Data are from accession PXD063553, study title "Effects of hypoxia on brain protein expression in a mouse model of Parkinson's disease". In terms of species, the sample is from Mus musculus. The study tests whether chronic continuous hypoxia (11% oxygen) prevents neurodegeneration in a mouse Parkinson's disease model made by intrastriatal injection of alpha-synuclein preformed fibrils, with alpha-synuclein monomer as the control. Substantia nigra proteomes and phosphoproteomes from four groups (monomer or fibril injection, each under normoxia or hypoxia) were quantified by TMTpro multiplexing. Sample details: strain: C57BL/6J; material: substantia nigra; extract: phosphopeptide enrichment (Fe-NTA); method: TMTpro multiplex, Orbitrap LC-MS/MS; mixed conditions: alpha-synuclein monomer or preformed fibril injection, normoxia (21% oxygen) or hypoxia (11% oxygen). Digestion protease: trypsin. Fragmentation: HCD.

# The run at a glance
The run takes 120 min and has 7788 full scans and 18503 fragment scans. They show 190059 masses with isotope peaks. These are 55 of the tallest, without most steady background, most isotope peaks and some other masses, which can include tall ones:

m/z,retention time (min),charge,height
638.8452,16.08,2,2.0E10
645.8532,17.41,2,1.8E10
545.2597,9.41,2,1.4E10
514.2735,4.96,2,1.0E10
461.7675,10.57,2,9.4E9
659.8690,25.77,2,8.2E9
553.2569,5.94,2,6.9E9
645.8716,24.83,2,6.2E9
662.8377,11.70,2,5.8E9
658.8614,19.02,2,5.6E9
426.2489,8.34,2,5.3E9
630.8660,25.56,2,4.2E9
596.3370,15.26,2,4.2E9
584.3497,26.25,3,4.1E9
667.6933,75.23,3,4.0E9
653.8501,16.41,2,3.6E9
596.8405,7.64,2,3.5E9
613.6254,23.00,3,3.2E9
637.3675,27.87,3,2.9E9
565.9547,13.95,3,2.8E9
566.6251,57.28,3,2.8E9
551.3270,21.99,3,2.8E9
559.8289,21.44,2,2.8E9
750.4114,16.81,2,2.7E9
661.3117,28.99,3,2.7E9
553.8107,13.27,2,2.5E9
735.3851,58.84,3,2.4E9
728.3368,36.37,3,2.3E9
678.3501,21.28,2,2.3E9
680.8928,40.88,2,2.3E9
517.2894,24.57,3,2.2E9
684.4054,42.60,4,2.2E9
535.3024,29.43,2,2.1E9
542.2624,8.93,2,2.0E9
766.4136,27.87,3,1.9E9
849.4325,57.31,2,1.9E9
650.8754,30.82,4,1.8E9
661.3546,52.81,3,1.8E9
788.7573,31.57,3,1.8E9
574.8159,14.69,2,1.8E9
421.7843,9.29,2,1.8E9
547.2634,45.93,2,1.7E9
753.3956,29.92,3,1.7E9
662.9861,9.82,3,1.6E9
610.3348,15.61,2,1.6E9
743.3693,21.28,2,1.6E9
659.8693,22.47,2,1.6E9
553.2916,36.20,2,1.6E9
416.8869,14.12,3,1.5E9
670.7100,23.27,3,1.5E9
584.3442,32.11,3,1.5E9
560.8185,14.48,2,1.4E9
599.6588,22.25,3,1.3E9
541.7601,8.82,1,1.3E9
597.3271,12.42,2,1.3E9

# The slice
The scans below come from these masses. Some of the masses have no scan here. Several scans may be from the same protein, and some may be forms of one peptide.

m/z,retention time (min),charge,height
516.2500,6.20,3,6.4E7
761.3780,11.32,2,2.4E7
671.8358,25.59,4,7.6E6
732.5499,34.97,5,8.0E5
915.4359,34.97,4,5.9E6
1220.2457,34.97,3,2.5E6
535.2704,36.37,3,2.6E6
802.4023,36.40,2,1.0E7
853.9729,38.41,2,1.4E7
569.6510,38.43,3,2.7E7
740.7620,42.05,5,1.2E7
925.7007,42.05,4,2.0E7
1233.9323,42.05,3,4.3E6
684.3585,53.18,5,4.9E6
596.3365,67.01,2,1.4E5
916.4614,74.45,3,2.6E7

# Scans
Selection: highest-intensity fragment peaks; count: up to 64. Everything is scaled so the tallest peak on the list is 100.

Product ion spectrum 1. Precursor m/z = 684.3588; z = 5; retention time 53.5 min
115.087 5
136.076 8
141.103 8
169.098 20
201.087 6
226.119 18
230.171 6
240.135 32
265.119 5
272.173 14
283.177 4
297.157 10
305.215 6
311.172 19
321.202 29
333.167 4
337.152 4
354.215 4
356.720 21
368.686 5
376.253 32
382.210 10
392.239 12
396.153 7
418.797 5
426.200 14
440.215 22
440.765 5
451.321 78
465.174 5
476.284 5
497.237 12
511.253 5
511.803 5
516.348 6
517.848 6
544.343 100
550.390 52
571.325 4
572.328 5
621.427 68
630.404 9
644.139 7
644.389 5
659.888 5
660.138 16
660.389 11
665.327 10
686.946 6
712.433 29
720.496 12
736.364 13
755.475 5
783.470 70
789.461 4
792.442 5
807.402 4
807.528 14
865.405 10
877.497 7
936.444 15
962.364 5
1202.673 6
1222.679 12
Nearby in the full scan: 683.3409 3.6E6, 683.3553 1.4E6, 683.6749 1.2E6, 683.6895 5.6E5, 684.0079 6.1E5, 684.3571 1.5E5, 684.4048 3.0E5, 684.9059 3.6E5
Peptide candidates:
  [+304.2071]-APAPAAPAAAEPQAEAPAAAAS[+79.9663]SEQSVAVK[+304.2071]: 0.45
  [+304.2071]-APAPAAPAAAEPQAEAPAAAASS[+79.9663]EQSVAVK[+304.2071]: 0.40
The peaks do not settle the modification site.
From: Brain acid soluble protein 1 (Basp1, Q91XV3)
Annotated peaks (best match):
- int PA-CO, 141.10
- int PA, 169.10
- int AE, 201.09
- int PQ, 226.12
- int APA, 240.14
- int PQA, 297.16
- tag ion, 305.22
- int APAA, 311.17
- b1, 376.25
- int PAAAA, 382.21
- int AEPQ, 426.20
- int PAAAE, 440.22
- y1, 451.32
- int PQAEA, 497.24
- a3, 516.35
- b3, 544.34
- y2, 550.39
- y3, 621.43
- b5, 712.43
- y4, 720.50
- a6, 755.48
- b6, 783.47
- y5, 807.53
- b11, 1222.68

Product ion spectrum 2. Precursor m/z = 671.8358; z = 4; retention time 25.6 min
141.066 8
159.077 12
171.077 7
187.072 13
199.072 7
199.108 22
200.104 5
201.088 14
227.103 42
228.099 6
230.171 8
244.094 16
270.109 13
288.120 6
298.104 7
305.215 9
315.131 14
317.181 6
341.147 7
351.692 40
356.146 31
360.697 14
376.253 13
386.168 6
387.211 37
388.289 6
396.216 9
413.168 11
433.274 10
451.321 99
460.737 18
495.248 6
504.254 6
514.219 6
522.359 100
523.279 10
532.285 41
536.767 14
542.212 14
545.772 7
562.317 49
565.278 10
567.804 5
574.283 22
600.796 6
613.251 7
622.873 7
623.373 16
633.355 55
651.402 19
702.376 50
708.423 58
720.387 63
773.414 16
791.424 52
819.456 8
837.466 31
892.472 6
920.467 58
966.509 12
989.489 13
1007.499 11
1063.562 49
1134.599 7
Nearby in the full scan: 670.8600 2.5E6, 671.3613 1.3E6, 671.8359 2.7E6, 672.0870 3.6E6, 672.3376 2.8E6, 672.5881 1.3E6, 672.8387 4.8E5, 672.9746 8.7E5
Peptide candidates:
  [+304.2071]-AGEASAESTGAADGAAPEEGEAK[+304.2071]: 0.99
From: Brain acid soluble protein 1 (Basp1, Q91XV3)
Annotated peaks:
- int AS-H2O, 141.07
- int AS, 159.08
- int GE, 187.07
- int PE-CO, 199.11
- int GAA, 200.10
- int EA, 201.09
- int PE, 227.10
- int ADG, 244.09
- int EAS-H2O, 270.11
- int EAS, 288.12
- tag ion, 305.22
- int GAAD, 315.13
- int PEE, 356.15
- b1, 376.25
- int PEEG, 413.17
- b2, 433.27
- y1, 451.32
- y2, 522.36
- y7-H2O²⁺, 523.28
- y7²⁺, 532.29
- int PEEGE, 542.21
- b3, 562.32
- y8²⁺, 567.80
- int PEEGEA, 613.25
- b4, 633.36
- y3, 651.40
- b5-H2O, 702.38
- y4, 708.42
- b5, 720.39
- b6-H2O, 773.41
- b6, 791.42
- y5-H2O, 819.46
- y5, 837.47
- a7, 892.47
- b7, 920.47
- y6, 966.51
- b8-H2O, 989.49
- b8, 1007.50
- y7, 1063.56
- y8, 1134.60

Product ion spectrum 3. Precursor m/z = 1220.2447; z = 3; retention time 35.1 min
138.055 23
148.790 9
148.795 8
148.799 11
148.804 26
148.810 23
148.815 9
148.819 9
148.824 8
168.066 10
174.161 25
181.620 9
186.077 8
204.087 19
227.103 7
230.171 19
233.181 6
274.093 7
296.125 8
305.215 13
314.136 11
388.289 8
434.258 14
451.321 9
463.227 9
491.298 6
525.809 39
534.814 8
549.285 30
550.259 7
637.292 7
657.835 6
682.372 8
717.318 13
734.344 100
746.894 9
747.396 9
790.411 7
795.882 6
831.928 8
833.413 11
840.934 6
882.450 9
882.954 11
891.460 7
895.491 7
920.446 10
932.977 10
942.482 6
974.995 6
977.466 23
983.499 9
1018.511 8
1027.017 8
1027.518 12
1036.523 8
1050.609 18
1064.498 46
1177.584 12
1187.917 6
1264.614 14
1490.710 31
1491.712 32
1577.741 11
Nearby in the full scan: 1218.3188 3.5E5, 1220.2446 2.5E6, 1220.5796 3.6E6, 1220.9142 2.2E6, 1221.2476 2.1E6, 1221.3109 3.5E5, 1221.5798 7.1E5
Peptide candidates:
  [+304.2071]-EDK[+304.2071]S[+79.9663]PSEESTTTTSPESISGSVPSSGSSGR: 0.95
  [+304.2071]-EDK[+304.2071]SPS[+79.9663]EESTTTTSPESISGSVPSSGSSGR: 0.05
The peaks do not settle the modification site.
From: UV excision repair protein RAD23 homolog A (Rad23a, P54726)
Annotated peaks (best match):
- int PE, 227.10
- int PSE-H2O, 296.13
- tag ion, 305.22
- int PSE, 314.14
- b1, 434.26
- y5, 463.23
- b3²⁺, 491.30
- b4-H3PO4²⁺, 525.81
- b2, 549.29
- y6, 550.26
- y7, 637.29
- b6-H2O²⁺, 657.84
- b7-H3PO4²⁺, 682.37
- y8-NH3, 717.32
- y8, 734.34
- b8-H3PO4²⁺, 746.89
- b8-H3PO4²⁺ isotope, 747.40
- b9-H3PO4²⁺, 790.41
- b8²⁺, 795.88
- y9, 833.41
- b10-H3PO4²⁺, 840.93
- b11-H3PO4²⁺, 891.46
- y10, 920.45
- y11, 977.47
- b4-H3PO4, 1050.61
- y12, 1064.50
- y13, 1177.58
- y14, 1264.61
- y16, 1490.71
- y16 isotope, 1491.71
- y17, 1577.74

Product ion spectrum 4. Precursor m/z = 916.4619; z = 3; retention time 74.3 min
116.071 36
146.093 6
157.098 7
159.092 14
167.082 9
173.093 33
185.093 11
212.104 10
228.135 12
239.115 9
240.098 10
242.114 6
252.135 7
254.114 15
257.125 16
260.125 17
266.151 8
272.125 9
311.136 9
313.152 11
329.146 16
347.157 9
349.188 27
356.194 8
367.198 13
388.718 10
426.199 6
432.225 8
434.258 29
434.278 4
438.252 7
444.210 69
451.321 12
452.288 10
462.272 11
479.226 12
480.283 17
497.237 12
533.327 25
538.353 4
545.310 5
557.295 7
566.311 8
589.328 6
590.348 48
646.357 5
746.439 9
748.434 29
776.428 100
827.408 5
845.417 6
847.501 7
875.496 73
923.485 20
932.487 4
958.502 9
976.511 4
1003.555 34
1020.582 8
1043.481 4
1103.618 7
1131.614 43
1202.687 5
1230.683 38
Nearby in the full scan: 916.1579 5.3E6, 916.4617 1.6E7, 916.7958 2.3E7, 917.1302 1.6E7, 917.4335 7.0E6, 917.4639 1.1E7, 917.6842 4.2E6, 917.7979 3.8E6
Peptide candidates:
  [+304.2071]-EVGWVQQVPNTTT[+79.9663]PPATLPSSGP: 0.60
  [+304.2071]-EVGWVQQVPNT[+79.9663]TTPPATLPSSGP: 0.20
  [+304.2071]-EVGWVQQVPNTT[+79.9663]TPPATLPSSGP: 0.15
The peaks do not settle the modification site.
From: Cytoglobin (Cygb, Q9CX80)
Annotated peaks (best match):
- y1, 116.07
- int VG, 157.10
- W immonium, 159.09
- int PS-H2O, 167.08
- y2, 173.09
- int PS, 185.09
- int PN, 212.10
- int VQ, 228.14
- y3-H2O, 242.11
- int PSS-H2O, 254.11
- int QQ, 257.13
- y3, 260.13
- int PPA, 266.15
- int PSS, 272.13
- int PNT, 313.15
- y4-H2O, 329.15
- y4, 347.16
- int VQQ, 356.19
- int PPAT, 367.20
- y5-H2O, 426.20
- b1, 434.26
- y5, 444.21
- int PPATL, 480.28
- b2, 533.33
- y6, 557.30
- b3, 590.35
- a4, 748.43
- b4, 776.43
- a5, 847.50
- b5, 875.50
- y10, 923.49
- b6, 1003.56
- a7, 1103.62
- b7, 1131.61
- a8, 1202.69
- b8, 1230.68

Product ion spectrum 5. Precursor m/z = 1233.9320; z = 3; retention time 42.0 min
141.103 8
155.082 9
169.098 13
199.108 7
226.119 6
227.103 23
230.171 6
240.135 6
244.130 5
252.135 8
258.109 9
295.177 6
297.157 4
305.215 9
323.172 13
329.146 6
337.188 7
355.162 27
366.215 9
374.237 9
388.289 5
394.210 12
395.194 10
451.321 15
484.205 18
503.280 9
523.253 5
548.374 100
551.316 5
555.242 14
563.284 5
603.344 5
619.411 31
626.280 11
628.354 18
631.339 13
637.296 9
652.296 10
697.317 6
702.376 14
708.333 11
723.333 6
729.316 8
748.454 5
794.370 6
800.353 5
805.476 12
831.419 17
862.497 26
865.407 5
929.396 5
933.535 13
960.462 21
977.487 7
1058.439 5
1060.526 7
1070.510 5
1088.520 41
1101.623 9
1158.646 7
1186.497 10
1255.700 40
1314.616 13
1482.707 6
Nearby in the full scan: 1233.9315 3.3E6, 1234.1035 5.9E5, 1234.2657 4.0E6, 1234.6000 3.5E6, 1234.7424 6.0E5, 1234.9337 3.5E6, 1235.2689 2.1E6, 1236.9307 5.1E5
Peptide candidates:
  [+304.2071]-S[+79.9663]EGAAEEQPEPAPAPEQEAAAPGPAAGGEAPK[+304.2071]: 0.99
From: Brain acid soluble protein 1 (Basp1, Q91XV3)
Annotated peaks:
- int PA-CO, 141.10
- int PG, 155.08
- int PA, 169.10
- int PE-CO, 199.11
- int QP, 226.12
- int PE, 227.10
- int APA, 240.14
- int PGP, 252.14
- int EQ, 258.11
- int AAPG, 297.16
- tag ion, 305.22
- int APGP, 323.17
- int QEA, 329.15
- int PAPA, 337.19
- int EQP, 355.16
- y4-NH3²⁺, 366.22
- int PGPAA, 394.21
- int PEPA, 395.19
- y1, 451.32
- int EEQP, 484.21
- b2-H3PO4, 503.28
- int PAPEQ, 523.25
- y2, 548.37
- y9²⁺, 551.32
- int PEQEA, 555.24
- int PEPAPA, 563.28
- y3, 619.41
- int PEQEAA, 626.28
- y11²⁺, 628.35
- b4-H3PO4, 631.34
- int PAPEQE, 652.30
- b5-H3PO4, 702.38
- b4, 729.32
- y4, 748.45
- b5, 800.35
- y5, 805.48
- b6-H3PO4, 831.42
- y6, 862.50
- b6, 929.40
- y7, 933.54
- b7-H3PO4, 960.46
- b7, 1058.44
- b8-H3PO4, 1088.52
- y9, 1101.62
- y10, 1158.65
- b8, 1186.50
- y11, 1255.70
- b10-H3PO4, 1314.62
- b12-H3PO4, 1482.71

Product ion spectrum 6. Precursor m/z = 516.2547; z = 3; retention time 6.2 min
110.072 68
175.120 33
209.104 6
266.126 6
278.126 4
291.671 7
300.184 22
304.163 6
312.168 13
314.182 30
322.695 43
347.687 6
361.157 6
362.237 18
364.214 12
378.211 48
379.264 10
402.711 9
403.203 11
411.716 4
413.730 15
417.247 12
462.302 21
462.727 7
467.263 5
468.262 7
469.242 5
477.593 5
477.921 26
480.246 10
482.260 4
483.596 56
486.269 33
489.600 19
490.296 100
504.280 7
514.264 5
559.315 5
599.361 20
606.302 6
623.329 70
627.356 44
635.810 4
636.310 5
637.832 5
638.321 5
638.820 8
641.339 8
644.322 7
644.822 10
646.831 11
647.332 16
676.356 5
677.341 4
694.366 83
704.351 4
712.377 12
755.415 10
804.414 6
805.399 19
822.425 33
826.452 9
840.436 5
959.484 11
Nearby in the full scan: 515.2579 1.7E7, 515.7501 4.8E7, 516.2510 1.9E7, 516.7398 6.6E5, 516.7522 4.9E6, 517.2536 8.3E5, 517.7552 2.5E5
Peptide candidates:
  [+304.2071]-GQHQAHS[+79.9663]LER: 0.99
From: Myelin proteolipid protein (Plp1, P60202)
Annotated peaks:
- H immonium, 110.07
- y1, 175.12
- int AH, 209.10
- int QH, 266.13
- y2, 304.16
- y5-H3PO4²⁺, 312.17
- b3²⁺, 314.18
- y6-H3PO4²⁺, 347.69
- y5²⁺, 361.16
- b1, 362.24
- b4²⁺, 378.21
- y7-H3PO4²⁺, 411.72
- b5²⁺, 413.73
- y3, 417.25
- a2, 462.30
- y8-H3PO4²⁺, 480.25
- b6²⁺, 482.26
- prec-H3PO4³⁺, 483.60
- y4-H3PO4, 486.27
- b2, 490.30
- a3, 599.36
- y5-H3PO4, 623.33
- b3, 627.36
- b9-H3PO4²⁺, 637.83
- y6-H3PO4, 694.37
- b4, 755.42
- y7-H3PO4, 822.43
- b5, 826.45
- y8-H3PO4, 959.48

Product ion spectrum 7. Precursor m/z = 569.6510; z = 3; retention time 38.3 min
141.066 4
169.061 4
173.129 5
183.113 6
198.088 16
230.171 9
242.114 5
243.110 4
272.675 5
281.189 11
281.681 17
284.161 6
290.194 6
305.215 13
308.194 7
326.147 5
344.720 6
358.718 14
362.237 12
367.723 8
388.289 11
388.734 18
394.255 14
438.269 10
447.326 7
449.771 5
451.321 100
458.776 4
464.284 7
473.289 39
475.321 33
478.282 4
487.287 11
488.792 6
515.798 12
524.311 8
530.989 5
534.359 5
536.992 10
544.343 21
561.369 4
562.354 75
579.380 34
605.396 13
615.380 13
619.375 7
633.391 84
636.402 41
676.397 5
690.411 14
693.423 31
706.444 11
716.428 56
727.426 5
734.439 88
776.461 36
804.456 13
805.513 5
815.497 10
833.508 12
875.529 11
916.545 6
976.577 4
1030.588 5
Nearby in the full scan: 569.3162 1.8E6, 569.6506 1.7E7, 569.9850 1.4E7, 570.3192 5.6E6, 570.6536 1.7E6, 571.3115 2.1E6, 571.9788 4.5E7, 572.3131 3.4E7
Peptide candidates:
  [+304.2071]-GLSATVT[+79.9663]GGQK[+304.2071]: 0.99
From: Myelin proteolipid protein (Plp1, P60202)
Annotated peaks:
- int GGQ, 243.11
- y2-NH3²⁺, 281.68
- y2²⁺, 290.19
- tag ion, 305.22
- b1, 362.24
- y5-H3PO4²⁺, 388.73
- y6-H3PO4²⁺, 438.27
- a2, 447.33
- y1, 451.32
- b2, 475.32
- y7-H3PO4²⁺, 488.79
- y8-H3PO4²⁺, 524.31
- a3, 534.36
- prec-H3PO4³⁺, 536.99
- b3-H2O, 544.34
- y2-H2O, 561.37
- b3, 562.35
- y2, 579.38
- a4, 605.40
- b4-H2O, 615.38
- y3-NH3, 619.38
- b4, 633.39
- y3, 636.40
- y4-NH3, 676.40
- y4, 693.42
- a5, 706.44
- b5-H2O, 716.43
- b5, 734.44
- y5-H3PO4, 776.46
- a6, 805.51
- b6-H2O, 815.50
- b6, 833.51
- y6-H3PO4, 875.53
- b7-H3PO4, 916.55
- y7-H3PO4, 976.58
- b9-H3PO4, 1030.59

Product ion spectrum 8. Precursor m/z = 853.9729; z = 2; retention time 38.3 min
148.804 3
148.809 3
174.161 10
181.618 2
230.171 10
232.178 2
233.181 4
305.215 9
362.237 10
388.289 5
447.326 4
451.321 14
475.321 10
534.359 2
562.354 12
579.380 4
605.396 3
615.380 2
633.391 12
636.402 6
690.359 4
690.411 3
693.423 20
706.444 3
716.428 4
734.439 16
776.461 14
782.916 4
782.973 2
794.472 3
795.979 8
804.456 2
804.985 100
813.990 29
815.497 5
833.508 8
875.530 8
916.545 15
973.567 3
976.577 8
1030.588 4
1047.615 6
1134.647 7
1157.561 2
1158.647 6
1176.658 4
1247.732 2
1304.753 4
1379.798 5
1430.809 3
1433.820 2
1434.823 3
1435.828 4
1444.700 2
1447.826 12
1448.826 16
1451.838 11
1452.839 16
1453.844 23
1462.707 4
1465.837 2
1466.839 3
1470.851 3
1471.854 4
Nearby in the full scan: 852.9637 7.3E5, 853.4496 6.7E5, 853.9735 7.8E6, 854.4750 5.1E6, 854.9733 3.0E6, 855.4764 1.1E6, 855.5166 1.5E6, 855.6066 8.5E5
The same neutral mass as scan 7, at another charge and at about the same time. The peaks in common include scan 7's b3, b4, b5, b6, y1, y2, y3 and y4.
Peptide candidates:
  [+304.2071]-GLSATVT[+79.9663]GGQK[+304.2071]: 0.99
From: Myelin proteolipid protein (Plp1, P60202)
Annotated peaks:
- tag ion, 305.22
- b1, 362.24
- a2, 447.33
- y1, 451.32
- b2, 475.32
- a3, 534.36
- b3, 562.35
- y2, 579.38
- a4, 605.40
- b4-H2O, 615.38
- b4, 633.39
- y3, 636.40
- y4, 693.42
- a5, 706.44
- b5-H2O, 716.43
- b5, 734.44
- y5-H3PO4, 776.46
- prec-H3PO4²⁺, 804.99
- b6-H2O, 815.50
- b6, 833.51
- y6-H3PO4, 875.53
- b7-H3PO4, 916.55
- b8-H3PO4, 973.57
- y7-H3PO4, 976.58
- b9-H3PO4, 1030.59
- y8-H3PO4, 1047.62
- y9-H3PO4, 1134.65
- b10-H3PO4, 1158.65
- y10-H3PO4, 1247.73

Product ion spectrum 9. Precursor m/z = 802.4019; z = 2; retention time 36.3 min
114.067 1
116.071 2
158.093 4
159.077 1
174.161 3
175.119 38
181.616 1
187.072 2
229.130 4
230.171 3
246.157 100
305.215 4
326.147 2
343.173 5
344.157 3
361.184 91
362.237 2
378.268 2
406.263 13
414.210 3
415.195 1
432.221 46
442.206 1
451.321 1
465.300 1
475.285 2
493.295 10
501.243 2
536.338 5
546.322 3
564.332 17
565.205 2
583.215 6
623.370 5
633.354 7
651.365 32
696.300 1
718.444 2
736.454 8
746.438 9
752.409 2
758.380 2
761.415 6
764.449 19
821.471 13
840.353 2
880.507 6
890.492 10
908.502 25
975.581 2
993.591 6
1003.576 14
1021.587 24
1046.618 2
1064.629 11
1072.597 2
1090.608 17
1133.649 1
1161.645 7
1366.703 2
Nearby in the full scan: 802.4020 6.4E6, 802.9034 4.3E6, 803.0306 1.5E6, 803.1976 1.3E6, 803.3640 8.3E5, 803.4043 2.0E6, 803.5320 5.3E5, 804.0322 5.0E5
Peptide candidates:
  [+304.2071]-TSASIGSLC[+47.9847]ADAR: 0.90
From: Myelin proteolipid protein (Plp1, P60202)
Annotated peaks:
- y1-NH3, 158.09
- int SA, 159.08
- y1, 175.12
- int AD, 187.07
- y2-NH3, 229.13
- y2, 246.16
- tag ion, 305.22
- y3-H2O, 343.17
- y3-NH3, 344.16
- y3, 361.18
- a1, 378.27
- b1, 406.26
- y4-H2O, 414.21
- y4-NH3, 415.20
- y4, 432.22
- a2, 465.30
- b2-H2O, 475.29
- b2, 493.30
- a3, 536.34
- b3-H2O, 546.32
- b3, 564.33
- y5-H2O, 565.21
- y5, 583.22
- a4, 623.37
- b4-H2O, 633.35
- b4, 651.37
- y6, 696.30
- a5, 736.45
- b5-H2O, 746.44
- b5, 764.45
- b6, 821.47
- y8, 840.35
- a7, 880.51
- b7-H2O, 890.49
- b7, 908.50
- a8, 993.59
- b8-H2O, 1003.58
- b8, 1021.59

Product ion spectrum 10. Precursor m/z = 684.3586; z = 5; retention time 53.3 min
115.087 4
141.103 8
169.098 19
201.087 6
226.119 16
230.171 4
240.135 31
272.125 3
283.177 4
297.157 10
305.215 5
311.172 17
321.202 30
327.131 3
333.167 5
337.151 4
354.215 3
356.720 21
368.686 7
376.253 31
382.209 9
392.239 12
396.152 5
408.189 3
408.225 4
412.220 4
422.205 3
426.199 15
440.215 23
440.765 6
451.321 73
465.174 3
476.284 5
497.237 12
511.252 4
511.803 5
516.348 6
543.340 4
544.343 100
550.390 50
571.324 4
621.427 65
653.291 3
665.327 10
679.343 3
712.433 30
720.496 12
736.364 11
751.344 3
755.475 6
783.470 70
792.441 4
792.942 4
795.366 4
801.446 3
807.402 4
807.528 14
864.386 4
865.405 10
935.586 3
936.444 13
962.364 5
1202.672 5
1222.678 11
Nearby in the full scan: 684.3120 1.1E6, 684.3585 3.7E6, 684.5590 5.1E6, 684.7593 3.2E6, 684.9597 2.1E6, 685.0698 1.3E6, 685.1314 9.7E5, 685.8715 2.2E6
Peptide candidates:
  [+304.2071]-APAPAAPAAAEPQAEAPAAAAS[+79.9663]SEQSVAVK[+304.2071]: 0.50
  [+304.2071]-APAPAAPAAAEPQAEAPAAAASS[+79.9663]EQSVAVK[+304.2071]: 0.40
The peaks do not settle the modification site.
From: Brain acid soluble protein 1 (Basp1, Q91XV3)
Annotated peaks (best match):
- int PA-CO, 141.10
- int PA, 169.10
- int AE, 201.09
- int PQ, 226.12
- int APA, 240.14
- int AAE, 272.13
- int PQA, 297.16
- tag ion, 305.22
- int APAA, 311.17
- b1, 376.25
- int PAAAA, 382.21
- int PAPAA, 408.23
- int AEPQ, 426.20
- int PAAAE, 440.22
- y1, 451.32
- int PQAEA, 497.24
- a3, 516.35
- b3, 544.34
- y2, 550.39
- y3, 621.43
- b5, 712.43
- y4, 720.50
- a6, 755.48
- b6, 783.47
- y14-H3PO4²⁺, 801.45
- y5, 807.53
- y6, 935.59
- b11, 1222.68

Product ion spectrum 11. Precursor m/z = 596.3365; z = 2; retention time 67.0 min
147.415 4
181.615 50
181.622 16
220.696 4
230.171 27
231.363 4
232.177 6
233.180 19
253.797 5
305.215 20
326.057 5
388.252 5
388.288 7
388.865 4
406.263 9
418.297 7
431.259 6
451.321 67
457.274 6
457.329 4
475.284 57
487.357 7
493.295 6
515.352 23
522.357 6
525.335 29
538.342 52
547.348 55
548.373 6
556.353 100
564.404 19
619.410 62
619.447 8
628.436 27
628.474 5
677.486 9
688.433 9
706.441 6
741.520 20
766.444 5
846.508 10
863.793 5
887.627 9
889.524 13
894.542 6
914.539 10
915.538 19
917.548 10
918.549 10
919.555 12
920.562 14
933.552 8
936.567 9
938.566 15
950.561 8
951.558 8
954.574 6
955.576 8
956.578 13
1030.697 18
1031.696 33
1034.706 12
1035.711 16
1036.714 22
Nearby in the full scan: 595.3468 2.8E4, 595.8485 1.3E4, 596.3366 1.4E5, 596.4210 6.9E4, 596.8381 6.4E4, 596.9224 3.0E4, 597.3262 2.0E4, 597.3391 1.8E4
Peptide candidates: no reliable match

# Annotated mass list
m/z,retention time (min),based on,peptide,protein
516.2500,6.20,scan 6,[+304.2071]-GQHQAHS[+79.9663]LER,Plp1
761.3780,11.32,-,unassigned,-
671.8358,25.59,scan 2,[+304.2071]-AGEASAESTGAADGAAPEEGEAK[+304.2071],Basp1
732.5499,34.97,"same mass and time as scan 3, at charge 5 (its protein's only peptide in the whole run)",[+304.2071]-EDK[+304.2071]S[+79.9663]PSEESTTTTSPESISGSVPSSGSSGR (site uncertain),Rad23a (rests on one peptide)
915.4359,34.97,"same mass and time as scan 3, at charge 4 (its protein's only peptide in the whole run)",[+304.2071]-EDK[+304.2071]S[+79.9663]PSEESTTTTSPESISGSVPSSGSSGR (site uncertain),Rad23a (rests on one peptide)
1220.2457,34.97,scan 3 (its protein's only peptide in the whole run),[+304.2071]-EDK[+304.2071]S[+79.9663]PSEESTTTTSPESISGSVPSSGSSGR (site uncertain),Rad23a (rests on one peptide)
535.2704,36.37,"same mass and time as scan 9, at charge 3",[+304.2071]-TSASIGSLC[+47.9847]ADAR,Plp1
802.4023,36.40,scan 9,[+304.2071]-TSASIGSLC[+47.9847]ADAR,Plp1
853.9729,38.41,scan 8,[+304.2071]-GLSATVT[+79.9663]GGQK[+304.2071],Plp1
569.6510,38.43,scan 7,[+304.2071]-GLSATVT[+79.9663]GGQK[+304.2071],Plp1
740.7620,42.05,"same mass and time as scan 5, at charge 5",[+304.2071]-S[+79.9663]EGAAEEQPEPAPAPEQEAAAPGPAAGGEAPK[+304.2071],Basp1
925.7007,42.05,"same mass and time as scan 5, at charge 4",[+304.2071]-S[+79.9663]EGAAEEQPEPAPAPEQEAAAPGPAAGGEAPK[+304.2071],Basp1
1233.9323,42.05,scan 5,[+304.2071]-S[+79.9663]EGAAEEQPEPAPAPEQEAAAPGPAAGGEAPK[+304.2071],Basp1
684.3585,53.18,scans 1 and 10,[+304.2071]-APAPAAPAAAEPQAEAPAAAAS[+79.9663]SEQSVAVK[+304.2071] (site uncertain),Basp1
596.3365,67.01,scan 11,unassigned,-
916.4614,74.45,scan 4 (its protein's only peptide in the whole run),[+304.2071]-EVGWVQQVPNTTT[+79.9663]PPATLPSSGP (site uncertain),Cygb (rests on one peptide)

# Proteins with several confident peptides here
- Scans 1, 2, 5 and 10: 3 peptides of Brain acid soluble protein 1 (Basp1, Q91XV3). These scans cover residues 92-146 and 196-225 of its 226 residues.
- Scans 6, 7, 8 and 9: 3 peptides of Myelin proteolipid protein (Plp1, P60202). These scans cover residues 112-122, 128-137 and 193-205 of its 277 residues.